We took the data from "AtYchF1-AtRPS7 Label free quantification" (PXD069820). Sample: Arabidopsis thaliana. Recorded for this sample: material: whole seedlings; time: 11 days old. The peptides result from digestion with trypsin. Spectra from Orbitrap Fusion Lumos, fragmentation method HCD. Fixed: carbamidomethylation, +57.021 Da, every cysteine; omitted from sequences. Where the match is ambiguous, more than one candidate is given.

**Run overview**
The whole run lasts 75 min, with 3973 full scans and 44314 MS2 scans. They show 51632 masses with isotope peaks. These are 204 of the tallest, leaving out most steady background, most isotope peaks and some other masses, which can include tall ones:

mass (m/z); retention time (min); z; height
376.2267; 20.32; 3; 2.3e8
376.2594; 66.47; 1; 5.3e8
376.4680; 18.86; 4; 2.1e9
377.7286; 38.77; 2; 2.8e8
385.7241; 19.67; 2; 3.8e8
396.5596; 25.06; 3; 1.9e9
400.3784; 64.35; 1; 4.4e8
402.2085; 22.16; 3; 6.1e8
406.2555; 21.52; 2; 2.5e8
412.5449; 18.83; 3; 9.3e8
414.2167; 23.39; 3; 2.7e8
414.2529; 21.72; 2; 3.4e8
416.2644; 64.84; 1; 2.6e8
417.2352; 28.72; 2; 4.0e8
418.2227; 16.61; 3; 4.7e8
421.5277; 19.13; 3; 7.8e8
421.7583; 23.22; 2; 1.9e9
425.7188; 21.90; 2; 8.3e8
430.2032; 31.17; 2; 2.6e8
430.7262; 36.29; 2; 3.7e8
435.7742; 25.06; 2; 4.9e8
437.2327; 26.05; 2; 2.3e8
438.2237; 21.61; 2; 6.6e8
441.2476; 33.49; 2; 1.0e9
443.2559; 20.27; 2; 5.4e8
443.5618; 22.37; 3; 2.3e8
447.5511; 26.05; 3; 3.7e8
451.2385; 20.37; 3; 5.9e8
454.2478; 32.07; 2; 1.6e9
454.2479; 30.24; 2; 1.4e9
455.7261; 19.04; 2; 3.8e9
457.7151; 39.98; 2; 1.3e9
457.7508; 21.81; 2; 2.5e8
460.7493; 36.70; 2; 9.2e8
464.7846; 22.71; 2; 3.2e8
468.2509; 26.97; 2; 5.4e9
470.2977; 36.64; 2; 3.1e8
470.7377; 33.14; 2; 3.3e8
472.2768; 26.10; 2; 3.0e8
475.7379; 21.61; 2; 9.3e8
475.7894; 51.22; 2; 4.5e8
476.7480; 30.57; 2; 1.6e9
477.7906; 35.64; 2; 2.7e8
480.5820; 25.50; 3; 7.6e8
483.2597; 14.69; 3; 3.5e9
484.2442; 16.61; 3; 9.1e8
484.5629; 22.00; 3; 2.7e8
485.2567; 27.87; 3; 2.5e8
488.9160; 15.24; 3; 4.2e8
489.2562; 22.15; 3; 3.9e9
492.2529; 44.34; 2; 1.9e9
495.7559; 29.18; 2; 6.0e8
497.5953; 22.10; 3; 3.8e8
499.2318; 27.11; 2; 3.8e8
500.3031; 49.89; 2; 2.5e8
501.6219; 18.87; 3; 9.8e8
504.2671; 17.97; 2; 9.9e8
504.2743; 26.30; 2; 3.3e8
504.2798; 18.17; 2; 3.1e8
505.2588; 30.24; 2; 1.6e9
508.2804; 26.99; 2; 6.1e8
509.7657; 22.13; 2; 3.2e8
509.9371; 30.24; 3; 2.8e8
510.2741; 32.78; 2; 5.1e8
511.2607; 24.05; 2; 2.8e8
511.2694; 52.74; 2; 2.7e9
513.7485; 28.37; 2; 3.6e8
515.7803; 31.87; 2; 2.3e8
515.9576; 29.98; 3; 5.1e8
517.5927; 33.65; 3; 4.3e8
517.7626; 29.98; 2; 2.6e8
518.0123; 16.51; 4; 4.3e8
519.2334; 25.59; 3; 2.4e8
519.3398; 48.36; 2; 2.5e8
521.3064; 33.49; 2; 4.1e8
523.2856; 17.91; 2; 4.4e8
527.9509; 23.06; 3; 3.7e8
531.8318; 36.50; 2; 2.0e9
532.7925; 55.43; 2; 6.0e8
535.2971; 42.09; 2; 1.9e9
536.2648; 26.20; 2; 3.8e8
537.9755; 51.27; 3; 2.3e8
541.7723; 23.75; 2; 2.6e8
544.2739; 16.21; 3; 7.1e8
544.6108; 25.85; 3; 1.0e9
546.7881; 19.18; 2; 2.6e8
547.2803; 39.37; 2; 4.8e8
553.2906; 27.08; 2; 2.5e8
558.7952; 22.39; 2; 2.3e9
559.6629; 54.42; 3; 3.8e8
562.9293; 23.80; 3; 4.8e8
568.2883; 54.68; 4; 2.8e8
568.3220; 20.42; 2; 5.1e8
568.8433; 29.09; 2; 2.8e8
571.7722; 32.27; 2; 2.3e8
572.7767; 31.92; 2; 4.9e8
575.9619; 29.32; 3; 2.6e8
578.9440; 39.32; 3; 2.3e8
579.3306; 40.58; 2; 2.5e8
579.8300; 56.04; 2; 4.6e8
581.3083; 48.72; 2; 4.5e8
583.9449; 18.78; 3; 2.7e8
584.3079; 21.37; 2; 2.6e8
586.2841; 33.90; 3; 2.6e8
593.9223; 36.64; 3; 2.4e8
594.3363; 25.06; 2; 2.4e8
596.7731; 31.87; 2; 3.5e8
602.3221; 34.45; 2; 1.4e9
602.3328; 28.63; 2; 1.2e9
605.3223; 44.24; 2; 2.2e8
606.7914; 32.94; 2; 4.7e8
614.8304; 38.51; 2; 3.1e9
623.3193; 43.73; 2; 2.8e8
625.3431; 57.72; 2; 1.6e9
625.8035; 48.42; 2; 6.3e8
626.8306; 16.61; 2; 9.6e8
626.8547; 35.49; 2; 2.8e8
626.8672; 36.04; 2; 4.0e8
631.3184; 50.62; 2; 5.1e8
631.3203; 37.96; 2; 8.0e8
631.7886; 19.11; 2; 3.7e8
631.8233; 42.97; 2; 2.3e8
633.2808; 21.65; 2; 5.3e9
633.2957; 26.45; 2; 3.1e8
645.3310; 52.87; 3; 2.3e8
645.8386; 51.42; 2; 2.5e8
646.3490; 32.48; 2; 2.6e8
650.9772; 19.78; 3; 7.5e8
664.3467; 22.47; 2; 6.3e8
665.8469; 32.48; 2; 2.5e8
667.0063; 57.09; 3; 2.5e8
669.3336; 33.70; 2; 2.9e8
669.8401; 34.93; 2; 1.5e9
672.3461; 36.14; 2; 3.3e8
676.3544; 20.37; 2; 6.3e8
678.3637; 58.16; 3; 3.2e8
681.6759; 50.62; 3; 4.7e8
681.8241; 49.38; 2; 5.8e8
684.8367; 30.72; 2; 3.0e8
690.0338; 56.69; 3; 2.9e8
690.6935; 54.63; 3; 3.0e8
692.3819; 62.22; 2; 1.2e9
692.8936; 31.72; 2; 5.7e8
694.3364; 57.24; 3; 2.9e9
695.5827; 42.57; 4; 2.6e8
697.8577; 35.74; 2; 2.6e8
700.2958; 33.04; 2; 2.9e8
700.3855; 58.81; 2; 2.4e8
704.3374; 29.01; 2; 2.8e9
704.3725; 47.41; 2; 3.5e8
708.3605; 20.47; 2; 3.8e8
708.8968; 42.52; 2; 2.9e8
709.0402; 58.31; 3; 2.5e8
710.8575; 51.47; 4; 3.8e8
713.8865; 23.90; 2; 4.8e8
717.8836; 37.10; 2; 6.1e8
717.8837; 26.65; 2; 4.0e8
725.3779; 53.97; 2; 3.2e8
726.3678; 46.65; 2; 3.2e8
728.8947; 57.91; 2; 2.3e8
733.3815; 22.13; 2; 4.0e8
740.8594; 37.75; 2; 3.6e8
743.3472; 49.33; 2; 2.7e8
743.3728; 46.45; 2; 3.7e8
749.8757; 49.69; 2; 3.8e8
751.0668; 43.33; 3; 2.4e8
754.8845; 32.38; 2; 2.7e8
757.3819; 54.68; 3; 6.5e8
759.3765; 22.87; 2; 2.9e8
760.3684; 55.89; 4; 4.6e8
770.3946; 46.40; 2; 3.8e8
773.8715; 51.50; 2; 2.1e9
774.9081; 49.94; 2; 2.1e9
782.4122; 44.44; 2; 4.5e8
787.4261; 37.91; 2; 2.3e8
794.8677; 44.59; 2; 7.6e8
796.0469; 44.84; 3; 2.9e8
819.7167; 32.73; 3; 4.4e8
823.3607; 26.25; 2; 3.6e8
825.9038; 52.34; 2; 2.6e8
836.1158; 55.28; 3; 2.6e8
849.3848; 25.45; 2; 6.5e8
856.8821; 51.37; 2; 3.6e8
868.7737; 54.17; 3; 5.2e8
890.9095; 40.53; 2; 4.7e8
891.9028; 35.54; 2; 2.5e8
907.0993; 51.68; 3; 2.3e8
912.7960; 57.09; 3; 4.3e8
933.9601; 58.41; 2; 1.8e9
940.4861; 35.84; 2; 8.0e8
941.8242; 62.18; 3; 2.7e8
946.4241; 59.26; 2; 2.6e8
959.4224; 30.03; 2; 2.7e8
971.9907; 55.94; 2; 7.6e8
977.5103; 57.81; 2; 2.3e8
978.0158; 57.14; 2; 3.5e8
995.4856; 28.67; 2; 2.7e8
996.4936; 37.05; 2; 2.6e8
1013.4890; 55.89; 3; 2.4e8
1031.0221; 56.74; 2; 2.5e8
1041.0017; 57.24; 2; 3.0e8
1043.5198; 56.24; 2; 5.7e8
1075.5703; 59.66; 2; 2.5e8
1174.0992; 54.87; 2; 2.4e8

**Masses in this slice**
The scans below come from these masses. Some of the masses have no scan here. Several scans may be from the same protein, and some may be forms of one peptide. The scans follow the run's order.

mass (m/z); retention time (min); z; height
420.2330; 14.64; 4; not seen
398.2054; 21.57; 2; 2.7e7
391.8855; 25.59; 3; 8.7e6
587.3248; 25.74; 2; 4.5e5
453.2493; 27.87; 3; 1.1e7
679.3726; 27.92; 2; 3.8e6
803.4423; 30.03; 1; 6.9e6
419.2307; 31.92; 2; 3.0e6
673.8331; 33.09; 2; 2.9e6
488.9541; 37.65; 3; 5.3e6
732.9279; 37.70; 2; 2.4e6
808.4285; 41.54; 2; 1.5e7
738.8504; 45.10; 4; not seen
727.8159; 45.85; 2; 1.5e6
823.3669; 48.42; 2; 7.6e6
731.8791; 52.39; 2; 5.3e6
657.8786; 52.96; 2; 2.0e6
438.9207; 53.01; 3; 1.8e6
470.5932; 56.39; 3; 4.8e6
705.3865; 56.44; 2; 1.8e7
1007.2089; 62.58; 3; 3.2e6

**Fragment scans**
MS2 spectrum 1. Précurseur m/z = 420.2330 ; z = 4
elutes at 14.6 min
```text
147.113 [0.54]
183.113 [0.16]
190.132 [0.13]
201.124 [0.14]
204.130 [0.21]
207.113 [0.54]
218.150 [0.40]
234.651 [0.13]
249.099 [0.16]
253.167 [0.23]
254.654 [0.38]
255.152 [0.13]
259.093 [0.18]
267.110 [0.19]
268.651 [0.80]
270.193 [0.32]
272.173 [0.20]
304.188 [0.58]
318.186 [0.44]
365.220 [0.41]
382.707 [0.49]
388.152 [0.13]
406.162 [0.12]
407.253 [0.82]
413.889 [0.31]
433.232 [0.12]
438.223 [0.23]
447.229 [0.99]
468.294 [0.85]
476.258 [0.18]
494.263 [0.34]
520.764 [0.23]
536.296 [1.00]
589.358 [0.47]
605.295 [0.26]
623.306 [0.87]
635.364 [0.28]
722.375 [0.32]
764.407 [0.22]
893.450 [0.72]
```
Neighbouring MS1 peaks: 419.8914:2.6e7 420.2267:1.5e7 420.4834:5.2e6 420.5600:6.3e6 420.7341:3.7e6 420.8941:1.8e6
Fragment annotation:
* 272.173 = y2
* 468.294 = y4
* 234.651 = y4++
* 589.358 = y10++
* 207.113 = a2
Leading candidate: SFEHPKNELKPVPR (prob. 90%)
Likely also present: LRHEVEEFAK (3+), giving y1 147.113, y2 218.150, b2 270.193, y3 365.220, b3 407.253, y4 494.263, b4 536.296, y5 623.306, b5 635.364, y6 722.375, b6 764.407, b7 893.450

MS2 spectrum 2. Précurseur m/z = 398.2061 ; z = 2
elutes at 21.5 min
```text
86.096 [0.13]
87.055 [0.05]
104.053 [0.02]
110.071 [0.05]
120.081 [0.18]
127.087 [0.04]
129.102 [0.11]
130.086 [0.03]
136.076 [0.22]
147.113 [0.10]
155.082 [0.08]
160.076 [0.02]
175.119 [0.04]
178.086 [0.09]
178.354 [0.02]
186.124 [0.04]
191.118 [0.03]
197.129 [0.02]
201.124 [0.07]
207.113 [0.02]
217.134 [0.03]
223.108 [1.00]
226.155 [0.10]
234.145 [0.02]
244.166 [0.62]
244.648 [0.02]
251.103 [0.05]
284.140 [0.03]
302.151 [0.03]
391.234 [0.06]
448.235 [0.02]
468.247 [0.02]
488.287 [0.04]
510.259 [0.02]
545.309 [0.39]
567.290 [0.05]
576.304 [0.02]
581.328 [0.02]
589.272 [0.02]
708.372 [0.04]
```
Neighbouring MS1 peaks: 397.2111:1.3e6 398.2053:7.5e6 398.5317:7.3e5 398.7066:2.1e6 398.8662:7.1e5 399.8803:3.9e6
Fragment annotation:
* 147.113 = y1
* 244.166 = y2
* 391.234 = y3
* 488.287 = y4
* 244.648 = y4++
* 545.309 = y5
* 708.372 = y6
* 251.103 = b2
* 129.102 = y1-H2O
* 130.086 = y1-NH3
* 226.155 = y2-H2O
* 223.108 = a2
* 127.087 = int(GP-CO)
* 155.082 = int(GP)
* 302.151 = int(GPF)
* 120.081 = imm(F)
* 136.076 = imm(Y)
Leading candidate: SYGPFPK (prob. 99%)

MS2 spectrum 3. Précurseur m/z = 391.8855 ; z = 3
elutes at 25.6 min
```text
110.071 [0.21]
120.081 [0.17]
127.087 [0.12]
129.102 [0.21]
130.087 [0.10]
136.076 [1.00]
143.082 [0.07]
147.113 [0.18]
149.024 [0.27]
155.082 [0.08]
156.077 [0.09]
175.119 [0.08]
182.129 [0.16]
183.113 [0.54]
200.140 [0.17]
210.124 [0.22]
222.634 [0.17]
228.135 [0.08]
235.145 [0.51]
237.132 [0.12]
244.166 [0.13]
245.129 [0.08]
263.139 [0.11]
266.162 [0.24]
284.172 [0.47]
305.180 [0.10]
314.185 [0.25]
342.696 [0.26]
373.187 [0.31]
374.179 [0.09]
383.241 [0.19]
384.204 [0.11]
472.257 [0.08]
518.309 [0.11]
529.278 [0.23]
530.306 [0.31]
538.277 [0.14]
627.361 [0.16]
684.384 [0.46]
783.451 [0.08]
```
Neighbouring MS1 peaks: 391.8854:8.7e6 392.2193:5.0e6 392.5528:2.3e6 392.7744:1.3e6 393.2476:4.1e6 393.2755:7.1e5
Fragment annotation:
* 147.113 = y1
* 284.172 = y2
* 383.241 = y3
* 530.306 = y4
* 627.361 = y5
* 314.185 = y5++
* 684.384 = y6
* 342.696 = y6++
* 783.451 = y7
* 228.135 = b2
* 129.102 = y1-H2O
* 130.087 = y1-NH3
* 266.162 = y2-H2O
* 210.124 = b2-H2O
* 373.187 = b3-H2O
* 472.257 = b4-H2O
* 529.278 = b5-H2O
* 200.140 = a2
* 127.087 = int(GP-CO)
* 155.082 = int(GP)
* 235.145 = int(VY-CO)
* 245.129 = int(PF)
* 263.139 = int(VY)
* 384.204 = int(FVH)
* 110.071 = imm(H)
* 120.081 = imm(F)
* 136.076 = imm(Y)
Leading candidate: QVYVGPFVHK (prob. 99%)

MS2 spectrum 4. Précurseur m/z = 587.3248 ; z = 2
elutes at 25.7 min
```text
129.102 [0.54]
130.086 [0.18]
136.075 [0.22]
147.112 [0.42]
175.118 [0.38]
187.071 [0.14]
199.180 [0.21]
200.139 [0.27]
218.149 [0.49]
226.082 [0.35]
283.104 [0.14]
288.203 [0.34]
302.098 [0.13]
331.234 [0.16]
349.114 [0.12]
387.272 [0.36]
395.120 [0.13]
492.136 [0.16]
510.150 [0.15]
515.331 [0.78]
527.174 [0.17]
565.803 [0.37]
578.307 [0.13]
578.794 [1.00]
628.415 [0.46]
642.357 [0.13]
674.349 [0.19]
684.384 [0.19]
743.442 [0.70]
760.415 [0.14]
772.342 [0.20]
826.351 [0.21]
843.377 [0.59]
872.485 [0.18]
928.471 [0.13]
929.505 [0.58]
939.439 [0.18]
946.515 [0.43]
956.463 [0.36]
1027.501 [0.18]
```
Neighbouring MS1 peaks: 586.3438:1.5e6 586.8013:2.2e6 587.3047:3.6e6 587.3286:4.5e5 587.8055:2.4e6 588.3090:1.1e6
Fragment annotation:
* 147.112 = y1
* 684.384 = y6
* 946.515 = y8
* 129.102 = y1-H2O
* 130.086 = y1-NH3
* 929.505 = y8-NH3
* 200.139 = a2
* 136.075 = imm(Y)
Leading candidate: QVYVGPFVHK (prob. 90%)
Likely also present: ENGEDLQVLR (2+), giving y1 175.118, y2 288.203, y3 387.272, y4 515.331, y5 628.415, y6 743.442, y7 872.485

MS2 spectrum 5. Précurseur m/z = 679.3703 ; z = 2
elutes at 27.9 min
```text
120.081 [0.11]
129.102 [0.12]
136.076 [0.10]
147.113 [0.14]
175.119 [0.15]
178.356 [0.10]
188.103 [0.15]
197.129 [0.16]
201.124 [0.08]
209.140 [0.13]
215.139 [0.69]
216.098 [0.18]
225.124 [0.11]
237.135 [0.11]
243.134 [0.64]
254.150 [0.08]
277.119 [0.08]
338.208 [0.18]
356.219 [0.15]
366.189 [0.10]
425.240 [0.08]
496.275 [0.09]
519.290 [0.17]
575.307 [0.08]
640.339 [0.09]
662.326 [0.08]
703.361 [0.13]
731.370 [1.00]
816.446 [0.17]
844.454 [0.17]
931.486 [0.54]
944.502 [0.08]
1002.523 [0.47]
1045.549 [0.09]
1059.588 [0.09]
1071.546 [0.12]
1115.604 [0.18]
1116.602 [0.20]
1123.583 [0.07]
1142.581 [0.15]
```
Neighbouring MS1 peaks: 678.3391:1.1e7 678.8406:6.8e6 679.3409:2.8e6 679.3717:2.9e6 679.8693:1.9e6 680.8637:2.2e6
Fragment annotation:
* 175.119 = y1
* 519.290 = y4
* 731.370 = y6
* 366.189 = y6++
* 844.454 = y7
* 931.486 = y8
* 1002.523 = y9
* 1115.604 = y10
* 243.134 = b2
* 356.219 = b3
* 225.124 = b2-H2O
* 338.208 = b3-H2O
* 496.275 = b5-H2O
* 215.139 = a2
* 201.124 = int(SL)
* 1116.602 = y10 iso1
Leading candidate: ELLASLPDESKR (prob. 99%)

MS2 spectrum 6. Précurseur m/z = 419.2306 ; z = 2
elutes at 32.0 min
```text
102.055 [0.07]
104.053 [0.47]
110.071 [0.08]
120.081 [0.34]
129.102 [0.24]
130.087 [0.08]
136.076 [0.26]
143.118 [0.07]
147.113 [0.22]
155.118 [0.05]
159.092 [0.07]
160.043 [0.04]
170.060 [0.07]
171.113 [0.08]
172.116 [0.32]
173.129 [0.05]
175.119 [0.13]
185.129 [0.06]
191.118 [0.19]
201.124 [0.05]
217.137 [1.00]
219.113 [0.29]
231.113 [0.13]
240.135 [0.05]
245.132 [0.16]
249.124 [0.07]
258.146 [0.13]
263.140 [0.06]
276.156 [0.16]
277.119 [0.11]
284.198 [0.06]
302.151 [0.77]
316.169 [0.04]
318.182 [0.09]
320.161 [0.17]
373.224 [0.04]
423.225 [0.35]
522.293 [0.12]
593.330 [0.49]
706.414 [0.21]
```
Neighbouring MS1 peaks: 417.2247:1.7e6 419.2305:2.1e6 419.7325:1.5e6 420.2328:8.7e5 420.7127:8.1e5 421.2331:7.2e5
Fragment annotation:
* 147.113 = y1
* 276.156 = y2
* 423.225 = y3
* 522.293 = y4
* 593.330 = y5
* 706.414 = y6
* 245.132 = b2
* 316.169 = b3
* 129.102 = y1-H2O
* 130.087 = y1-NH3
* 258.146 = y2-H2O
* 217.137 = a2
* 143.118 = int(AV-CO)
* 171.113 = int(AV)
* 185.129 = int(LA)
* 249.124 = int(FE-CO)
* 277.119 = int(FE)
* 284.198 = int(LAV)
* 318.182 = int(AVF)
* 102.055 = imm(E)
* 104.053 = imm(M)
* 120.081 = imm(F)
Leading candidate: MLAVFEK (prob. 99%)

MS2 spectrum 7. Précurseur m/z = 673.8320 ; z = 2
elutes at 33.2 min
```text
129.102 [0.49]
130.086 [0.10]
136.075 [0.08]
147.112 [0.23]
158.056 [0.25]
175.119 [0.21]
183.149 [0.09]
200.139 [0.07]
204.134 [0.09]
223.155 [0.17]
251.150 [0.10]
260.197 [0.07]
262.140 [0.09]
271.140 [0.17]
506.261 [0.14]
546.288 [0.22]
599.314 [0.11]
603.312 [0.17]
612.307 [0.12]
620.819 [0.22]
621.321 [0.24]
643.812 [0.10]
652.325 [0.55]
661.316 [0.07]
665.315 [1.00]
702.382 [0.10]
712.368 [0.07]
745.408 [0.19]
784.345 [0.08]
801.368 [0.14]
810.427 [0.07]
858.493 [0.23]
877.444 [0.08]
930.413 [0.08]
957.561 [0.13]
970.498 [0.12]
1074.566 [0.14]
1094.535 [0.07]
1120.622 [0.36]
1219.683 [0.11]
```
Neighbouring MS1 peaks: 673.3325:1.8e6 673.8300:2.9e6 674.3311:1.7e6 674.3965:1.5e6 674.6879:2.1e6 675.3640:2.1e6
Fragment annotation: no assignments
Leading candidate: none found

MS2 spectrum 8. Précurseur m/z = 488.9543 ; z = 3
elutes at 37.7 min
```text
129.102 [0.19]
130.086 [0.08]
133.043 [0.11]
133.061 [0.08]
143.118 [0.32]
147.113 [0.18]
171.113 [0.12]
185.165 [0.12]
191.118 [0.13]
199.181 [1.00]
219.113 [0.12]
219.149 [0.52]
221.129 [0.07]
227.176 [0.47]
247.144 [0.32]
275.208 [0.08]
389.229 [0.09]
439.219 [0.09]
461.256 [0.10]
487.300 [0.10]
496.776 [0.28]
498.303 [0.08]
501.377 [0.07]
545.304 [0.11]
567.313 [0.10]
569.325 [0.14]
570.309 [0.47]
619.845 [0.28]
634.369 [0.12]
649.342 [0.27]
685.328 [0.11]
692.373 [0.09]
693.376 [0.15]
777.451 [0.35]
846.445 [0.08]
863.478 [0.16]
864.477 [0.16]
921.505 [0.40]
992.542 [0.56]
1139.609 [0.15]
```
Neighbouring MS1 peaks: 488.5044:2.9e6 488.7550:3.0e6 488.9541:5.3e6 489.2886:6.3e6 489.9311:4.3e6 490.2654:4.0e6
Fragment annotation:
* 147.113 = y1
* 439.219 = y3
* 567.313 = y4
* 777.451 = y6
* 389.229 = y6++
* 864.477 = y7
* 921.505 = y8
* 461.256 = y8++
* 992.542 = y9
* 496.776 = y9++
* 1139.609 = y10
* 570.309 = y10++
* 619.845 = y11++
* 227.176 = b2
* 129.102 = y1-H2O
* 130.086 = y1-NH3
* 199.181 = a2
* 191.118 = int(FA-CO)
* 219.113 = int(FA)
* 219.149 = int(VF-CO)
* 247.144 = int(VF)
Leading candidate: IIVFAGSPIKYEK (prob. 99%)

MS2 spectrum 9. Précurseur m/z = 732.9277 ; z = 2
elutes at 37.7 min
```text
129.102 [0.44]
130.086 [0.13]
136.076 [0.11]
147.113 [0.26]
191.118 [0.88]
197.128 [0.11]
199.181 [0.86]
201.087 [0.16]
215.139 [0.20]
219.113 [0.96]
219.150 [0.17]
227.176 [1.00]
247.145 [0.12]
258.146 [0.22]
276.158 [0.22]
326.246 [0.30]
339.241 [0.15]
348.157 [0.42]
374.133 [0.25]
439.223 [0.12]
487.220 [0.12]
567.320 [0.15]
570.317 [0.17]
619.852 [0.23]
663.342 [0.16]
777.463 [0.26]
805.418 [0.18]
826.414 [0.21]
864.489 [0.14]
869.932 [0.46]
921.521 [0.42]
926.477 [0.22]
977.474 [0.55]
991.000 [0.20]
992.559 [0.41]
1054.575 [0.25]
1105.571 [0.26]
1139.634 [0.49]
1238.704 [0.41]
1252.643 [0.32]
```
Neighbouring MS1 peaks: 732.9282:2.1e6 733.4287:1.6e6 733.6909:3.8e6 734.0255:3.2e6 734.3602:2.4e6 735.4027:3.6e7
Same neutral mass as scan 8, in a different charge state and at about the same time. Shared peaks include scan 8's y4, y6, y7, y8, y9, y10, y10++ and y11++.
Fragment annotation:
* 147.113 = y1
* 276.158 = y2
* 439.223 = y3
* 567.320 = y4
* 777.463 = y6
* 864.489 = y7
* 921.521 = y8
* 992.559 = y9
* 1139.634 = y10
* 570.317 = y10++
* 1238.704 = y11
* 619.852 = y11++
* 227.176 = b2
* 326.246 = b3
* 129.102 = y1-H2O
* 130.086 = y1-NH3
* 258.146 = y2-H2O
* 199.181 = a2
* 339.241 = int(PIK)
* 136.076 = imm(Y)
Leading candidate: IIVFAGSPIKYEK (prob. 99%)

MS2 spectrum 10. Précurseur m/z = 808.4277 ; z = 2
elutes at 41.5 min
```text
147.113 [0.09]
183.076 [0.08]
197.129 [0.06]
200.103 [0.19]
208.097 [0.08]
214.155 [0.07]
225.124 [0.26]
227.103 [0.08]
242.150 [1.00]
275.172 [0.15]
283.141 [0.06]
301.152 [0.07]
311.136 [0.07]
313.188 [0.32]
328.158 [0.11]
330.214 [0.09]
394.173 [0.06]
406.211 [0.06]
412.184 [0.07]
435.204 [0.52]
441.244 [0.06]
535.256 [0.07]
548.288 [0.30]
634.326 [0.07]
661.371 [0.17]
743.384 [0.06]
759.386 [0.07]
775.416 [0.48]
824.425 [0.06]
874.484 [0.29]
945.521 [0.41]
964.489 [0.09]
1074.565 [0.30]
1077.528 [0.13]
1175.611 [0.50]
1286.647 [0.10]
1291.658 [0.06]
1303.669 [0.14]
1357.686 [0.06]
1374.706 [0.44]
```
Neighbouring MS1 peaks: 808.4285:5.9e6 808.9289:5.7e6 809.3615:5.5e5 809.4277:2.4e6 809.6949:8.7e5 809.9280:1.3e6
Fragment annotation:
* 147.113 = y1
* 275.172 = y3
* 435.204 = y4
* 548.288 = y5
* 661.371 = y6
* 775.416 = y7
* 874.484 = y8
* 945.521 = y9
* 1074.565 = y10
* 1175.611 = y11
* 1303.669 = y12
* 1374.706 = y13
* 242.150 = b2
* 313.188 = b3
* 441.244 = b4
* 1286.647 = y12-NH3
* 1357.686 = y13-NH3
* 225.124 = b2-NH3
* 214.155 = a2
* 200.103 = int(QA)
* 283.141 = int(AQT-H2O)
* 301.152 = int(AQT)
Leading candidate: LQAQTEAVNLLCGAK (prob. 99%)

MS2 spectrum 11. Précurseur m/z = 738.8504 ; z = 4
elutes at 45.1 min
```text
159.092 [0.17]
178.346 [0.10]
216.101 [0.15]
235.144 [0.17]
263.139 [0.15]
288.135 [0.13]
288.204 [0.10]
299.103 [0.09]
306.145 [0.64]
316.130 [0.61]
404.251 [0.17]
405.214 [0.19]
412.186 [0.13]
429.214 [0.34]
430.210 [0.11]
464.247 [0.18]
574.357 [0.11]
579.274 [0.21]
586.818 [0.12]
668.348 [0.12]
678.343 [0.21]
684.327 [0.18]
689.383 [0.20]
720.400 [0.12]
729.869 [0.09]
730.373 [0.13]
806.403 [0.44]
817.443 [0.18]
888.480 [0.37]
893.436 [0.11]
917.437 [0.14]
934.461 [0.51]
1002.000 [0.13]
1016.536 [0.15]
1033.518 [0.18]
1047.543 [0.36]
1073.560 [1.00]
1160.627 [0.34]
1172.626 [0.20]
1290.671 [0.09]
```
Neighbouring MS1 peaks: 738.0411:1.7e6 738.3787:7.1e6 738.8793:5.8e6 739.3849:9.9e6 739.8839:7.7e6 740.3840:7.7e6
Fragment annotation:
* 806.403 = y8
* 893.436 = y9
* 684.327 = y13++
* 412.186 = b4-H2O
Leading candidate: DVNTMPGPTQNMLSVPYDVSSGGGVHHR (prob. 60%)
Likely also present: WELLQQVDTSTR (2+), giving b2 316.130, b3 429.214, y4 464.247, y5 579.274, y6 678.343, y8 934.461, y9 1047.543, y10 1160.627

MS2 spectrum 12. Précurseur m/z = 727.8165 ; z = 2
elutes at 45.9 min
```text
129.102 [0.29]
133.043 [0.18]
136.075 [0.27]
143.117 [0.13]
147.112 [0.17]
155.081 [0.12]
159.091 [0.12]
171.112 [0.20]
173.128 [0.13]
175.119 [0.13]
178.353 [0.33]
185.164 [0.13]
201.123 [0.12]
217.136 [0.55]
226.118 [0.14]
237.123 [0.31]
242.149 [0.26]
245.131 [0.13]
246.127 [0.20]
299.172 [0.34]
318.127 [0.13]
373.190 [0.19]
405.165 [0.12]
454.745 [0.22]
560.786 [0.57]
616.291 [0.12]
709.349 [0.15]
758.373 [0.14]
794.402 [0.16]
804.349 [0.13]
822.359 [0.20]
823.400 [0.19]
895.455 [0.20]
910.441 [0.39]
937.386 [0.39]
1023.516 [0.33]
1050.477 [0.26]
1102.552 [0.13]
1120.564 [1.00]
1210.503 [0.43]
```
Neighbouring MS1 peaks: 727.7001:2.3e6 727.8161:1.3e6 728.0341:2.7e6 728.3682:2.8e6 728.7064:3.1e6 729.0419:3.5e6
Fragment annotation:
* 175.119 = y1
* 822.359 = y6
* 937.386 = y7
* 1050.477 = y8
* 1210.503 = y9
* 245.131 = b2
* 405.165 = b3
* 804.349 = y6-H2O
* 217.136 = a2
* 133.043 = imm(C(cam))
* 159.091 = imm(W)
Leading candidate: MICIDNSEWMR (prob. 99%)

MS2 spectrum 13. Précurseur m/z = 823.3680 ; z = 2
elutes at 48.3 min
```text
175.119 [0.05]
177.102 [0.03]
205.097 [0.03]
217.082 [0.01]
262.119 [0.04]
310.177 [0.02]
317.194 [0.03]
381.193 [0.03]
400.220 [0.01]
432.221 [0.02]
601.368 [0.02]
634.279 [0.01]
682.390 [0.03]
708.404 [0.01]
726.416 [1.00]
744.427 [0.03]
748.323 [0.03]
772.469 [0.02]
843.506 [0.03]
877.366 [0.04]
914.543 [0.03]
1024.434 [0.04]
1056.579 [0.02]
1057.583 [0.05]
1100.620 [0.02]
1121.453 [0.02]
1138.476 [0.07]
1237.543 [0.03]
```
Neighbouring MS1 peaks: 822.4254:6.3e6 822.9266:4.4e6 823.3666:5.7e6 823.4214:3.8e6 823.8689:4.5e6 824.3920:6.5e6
Fragment annotation:
* 175.119 = y1
* 317.194 = y3
* 432.221 = y4
* 634.279 = y6
* 748.323 = y7
* 877.366 = y8
* 1024.434 = y9
* 1138.476 = y10
* 1237.543 = y11
* 205.097 = b2
* 262.119 = b3
* 1121.453 = y10-NH3
* 177.102 = a2
Leading candidate: GFGFVNFENSDDAAR (prob. 99%)
Likely also present: SEEEAWAAGGSGILLR (2+), giving b2 217.082, y8 772.469, y9 843.506, y10 914.543, y11 1100.620

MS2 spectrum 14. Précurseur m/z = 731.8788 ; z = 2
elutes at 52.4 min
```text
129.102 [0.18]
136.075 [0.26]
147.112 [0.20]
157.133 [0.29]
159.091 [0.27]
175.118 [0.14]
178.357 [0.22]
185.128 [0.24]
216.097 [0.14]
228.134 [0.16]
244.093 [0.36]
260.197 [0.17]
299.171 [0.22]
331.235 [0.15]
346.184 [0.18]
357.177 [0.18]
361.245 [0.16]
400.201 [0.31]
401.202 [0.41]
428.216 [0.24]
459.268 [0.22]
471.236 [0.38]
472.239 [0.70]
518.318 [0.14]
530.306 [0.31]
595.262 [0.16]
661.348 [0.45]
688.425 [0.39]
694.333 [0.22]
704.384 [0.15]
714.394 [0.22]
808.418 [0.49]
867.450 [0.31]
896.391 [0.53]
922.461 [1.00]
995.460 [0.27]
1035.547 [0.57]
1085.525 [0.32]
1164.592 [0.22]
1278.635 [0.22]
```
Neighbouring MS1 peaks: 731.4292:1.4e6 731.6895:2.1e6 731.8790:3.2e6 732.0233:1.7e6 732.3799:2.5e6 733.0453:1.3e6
Fragment annotation:
* 175.118 = y1
* 346.184 = y3
* 459.268 = y4
* 530.306 = y5
* 661.348 = y6
* 808.418 = y7
* 922.461 = y8
* 1035.547 = y9
* 1164.592 = y10
* 1278.635 = y11
* 185.128 = b2
* 299.171 = b3
* 428.216 = b4
* 157.133 = a2
* 216.097 = int(NE-CO)
* 228.134 = int(LN)
* 244.093 = int(NE)
* 357.177 = int(LNE)
Leading candidate: ALNELNFMALNGR (prob. 99%)
Likely also present: THNQNVSDVLSMYDDITIK (3+), giving y1 147.112, y2 260.197, y3 361.245, b5 595.262, b6 694.333, y6 704.384, y7 867.450, b8 896.391, b9 995.460, y9 1085.525

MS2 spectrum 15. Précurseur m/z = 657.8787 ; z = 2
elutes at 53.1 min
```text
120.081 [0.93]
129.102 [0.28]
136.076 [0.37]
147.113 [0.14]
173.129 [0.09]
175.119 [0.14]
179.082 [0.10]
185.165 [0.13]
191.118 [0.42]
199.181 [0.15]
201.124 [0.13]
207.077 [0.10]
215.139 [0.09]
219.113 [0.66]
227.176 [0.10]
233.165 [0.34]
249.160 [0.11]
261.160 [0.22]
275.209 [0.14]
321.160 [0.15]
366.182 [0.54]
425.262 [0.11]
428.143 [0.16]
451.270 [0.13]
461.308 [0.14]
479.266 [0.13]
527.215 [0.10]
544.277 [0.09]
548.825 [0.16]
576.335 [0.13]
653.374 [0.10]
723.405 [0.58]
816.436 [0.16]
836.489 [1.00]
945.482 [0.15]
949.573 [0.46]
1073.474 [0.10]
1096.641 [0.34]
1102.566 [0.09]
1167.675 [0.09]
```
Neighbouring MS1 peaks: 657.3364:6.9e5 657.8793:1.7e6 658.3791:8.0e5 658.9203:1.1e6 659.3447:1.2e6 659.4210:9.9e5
Fragment annotation:
* 147.113 = y1
* 275.209 = y2
* 461.308 = y4
* 576.335 = y5
* 723.405 = y6
* 836.489 = y7
* 949.573 = y8
* 1096.641 = y9
* 548.825 = y9++
* 1167.675 = y10
* 219.113 = b2
* 366.182 = b3
* 479.266 = b4
* 129.102 = y1-H2O
* 191.118 = a2
* 451.270 = a4
* 199.181 = int(IL-CO)
* 227.176 = int(IL)
* 233.165 = int(FI-CO)
* 261.160 = int(FI)
* 120.081 = imm(F)
Leading candidate: FAFILFDSVKK (prob. 99%)

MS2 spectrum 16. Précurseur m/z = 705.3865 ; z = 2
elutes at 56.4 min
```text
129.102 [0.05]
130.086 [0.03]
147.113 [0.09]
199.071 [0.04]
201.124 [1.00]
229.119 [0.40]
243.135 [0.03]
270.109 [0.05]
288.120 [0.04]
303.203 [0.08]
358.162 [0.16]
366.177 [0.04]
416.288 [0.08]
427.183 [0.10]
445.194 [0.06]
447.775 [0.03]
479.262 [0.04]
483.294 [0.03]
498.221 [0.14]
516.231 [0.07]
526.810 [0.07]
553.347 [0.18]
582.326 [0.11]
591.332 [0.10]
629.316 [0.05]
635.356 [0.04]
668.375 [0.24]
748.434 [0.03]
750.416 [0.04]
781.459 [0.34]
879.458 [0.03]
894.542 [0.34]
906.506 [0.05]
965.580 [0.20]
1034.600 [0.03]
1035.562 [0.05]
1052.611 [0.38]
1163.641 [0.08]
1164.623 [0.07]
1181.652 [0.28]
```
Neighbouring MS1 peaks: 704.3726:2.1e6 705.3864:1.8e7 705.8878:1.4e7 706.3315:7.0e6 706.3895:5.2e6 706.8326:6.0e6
Fragment annotation:
* 147.113 = y1
* 303.203 = y3
* 416.288 = y4
* 553.347 = y5
* 668.375 = y6
* 781.459 = y7
* 894.542 = y8
* 447.775 = y8++
* 965.580 = y9
* 483.294 = y9++
* 1052.611 = y10
* 526.810 = y10++
* 1181.652 = y11
* 591.332 = y11++
* 229.119 = b2
* 358.162 = b3
* 445.194 = b4
* 516.231 = b5
* 629.316 = b6
* 129.102 = y1-H2O
* 130.086 = y1-NH3
* 1034.600 = y10-H2O
* 1163.641 = y11-H2O
* 1164.623 = y11-NH3
* 582.326 = y11-H2O++
* 427.183 = b4-H2O
* 498.221 = b5-H2O
* 201.124 = a2
* 243.135 = int(IE)
* 270.109 = int(ESA-H2O)
* 288.120 = int(ESA)
* 366.177 = int(LDH)
* 479.262 = int(LLDH)
Leading candidate: DIESALLDHLGVK (prob. 99%)

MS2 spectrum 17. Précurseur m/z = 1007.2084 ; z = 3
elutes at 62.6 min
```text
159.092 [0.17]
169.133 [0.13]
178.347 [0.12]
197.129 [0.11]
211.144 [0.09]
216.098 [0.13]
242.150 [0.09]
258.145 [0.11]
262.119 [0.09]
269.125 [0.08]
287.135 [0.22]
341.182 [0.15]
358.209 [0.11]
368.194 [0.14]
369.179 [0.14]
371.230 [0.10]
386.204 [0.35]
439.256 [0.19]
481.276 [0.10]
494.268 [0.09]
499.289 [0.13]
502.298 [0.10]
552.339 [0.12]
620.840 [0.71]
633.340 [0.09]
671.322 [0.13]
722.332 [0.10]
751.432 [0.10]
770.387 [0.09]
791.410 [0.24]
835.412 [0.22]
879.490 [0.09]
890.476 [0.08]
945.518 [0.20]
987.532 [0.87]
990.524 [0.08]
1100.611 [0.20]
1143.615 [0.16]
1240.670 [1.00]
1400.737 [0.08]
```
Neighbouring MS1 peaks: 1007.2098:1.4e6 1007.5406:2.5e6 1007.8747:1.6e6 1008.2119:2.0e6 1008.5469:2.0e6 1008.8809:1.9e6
Fragment annotation:
* 502.298 = y5
* 633.340 = y6
* 791.410 = y8
* 890.476 = y9
* 987.532 = y10
* 494.268 = y10++
* 1100.611 = y11
* 1400.737 = y14
* 216.098 = b2
* 287.135 = b3
* 386.204 = b4
* 499.289 = b5
* 371.230 = y4-NH3
* 269.125 = b3-H2O
* 368.194 = b4-H2O
* 369.179 = b4-NH3
* 481.276 = b5-H2O
* 358.209 = a4
* 169.133 = int(PV-CO)
* 197.129 = int(PV)
* 211.144 = int(IP)
* 242.150 = int(AVA)
* 258.145 = int(SAV)
* 439.256 = int(PLLD)
* 552.339 = int(PLLDL)
* 159.092 = imm(W)
Leading candidate: QSAVIPLLDLAQQQNGGWLPVSAMNAVAK (prob. 90%)

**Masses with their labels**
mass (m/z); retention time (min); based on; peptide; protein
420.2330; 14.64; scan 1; SFEHPKNELKPVPR; DUF3700 domain-containing protein (A0A178U6D3)
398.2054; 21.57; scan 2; SYGPFPK; DUF3700 domain-containing protein (A0A178U6D3)
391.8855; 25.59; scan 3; QVYVGPFVHK; PAB8
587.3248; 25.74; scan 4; QVYVGPFVHK; PAB8
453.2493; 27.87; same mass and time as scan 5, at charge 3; ELLASLPDESKR; RPN10
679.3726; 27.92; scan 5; ELLASLPDESKR; RPN10
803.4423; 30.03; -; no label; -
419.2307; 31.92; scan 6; MLAVFEK; DUF3700 domain-containing protein (A0A178U6D3)
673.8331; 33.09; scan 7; no label; -
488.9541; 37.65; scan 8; IIVFAGSPIKYEK; RPN10
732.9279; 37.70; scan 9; IIVFAGSPIKYEK; RPN10
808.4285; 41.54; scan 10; LQAQTEAVNLLCGAK; RPN10
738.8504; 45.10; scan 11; DVNTMPGPTQNMLSVPYDVSSGGGVHHR (uncertain); PAB8, if the peptide is right
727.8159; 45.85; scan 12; MICIDNSEWMR; RPN10
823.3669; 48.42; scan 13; GFGFVNFENSDDAAR; PAB8
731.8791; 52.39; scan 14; ALNELNFMALNGR; PAB8
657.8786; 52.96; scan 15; FAFILFDSVKK; DUF3700 domain-containing protein (A0A178U6D3)
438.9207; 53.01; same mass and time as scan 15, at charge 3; FAFILFDSVKK; DUF3700 domain-containing protein (A0A178U6D3)
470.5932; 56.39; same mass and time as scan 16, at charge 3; DIESALLDHLGVK; At4g02580
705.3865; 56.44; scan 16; DIESALLDHLGVK; At4g02580
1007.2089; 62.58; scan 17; QSAVIPLLDLAQQQNGGWLPVSAMNAVAK; At4g02580

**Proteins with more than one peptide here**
- Scans 1, 2, 6 and 15: 4 peptides of DUF3700 domain-containing protein (At5g43830, A0A178U6D3). These scans cover residues 1-7, 132-142, 182-188 and 200-213 of its 251 residues.
- Scans 3, 4, 13 and 14: 3 peptides of Polyadenylate-binding protein 8 (PAB8, Q9FXA2). These scans cover residues 102-114, 202-211 and 265-279 of its 671 residues. Scan 11 may belong here too.
- Scans 5, 8, 9, 10 and 12: 4 peptides of 26S proteasome non-ATPase regulatory subunit 4 homolog (RPN10, P55034). These scans cover residues 7-17, 26-40, 110-122 and 359-370 of its 386 residues.
- Scans 16 and 17: 2 peptides of NADH dehydrogenase [ubiquinone] flavoprotein 2, mitochondrial (At4g02580, O22769). These scans cover residues 70-98 and 142-154 of its 255 residues.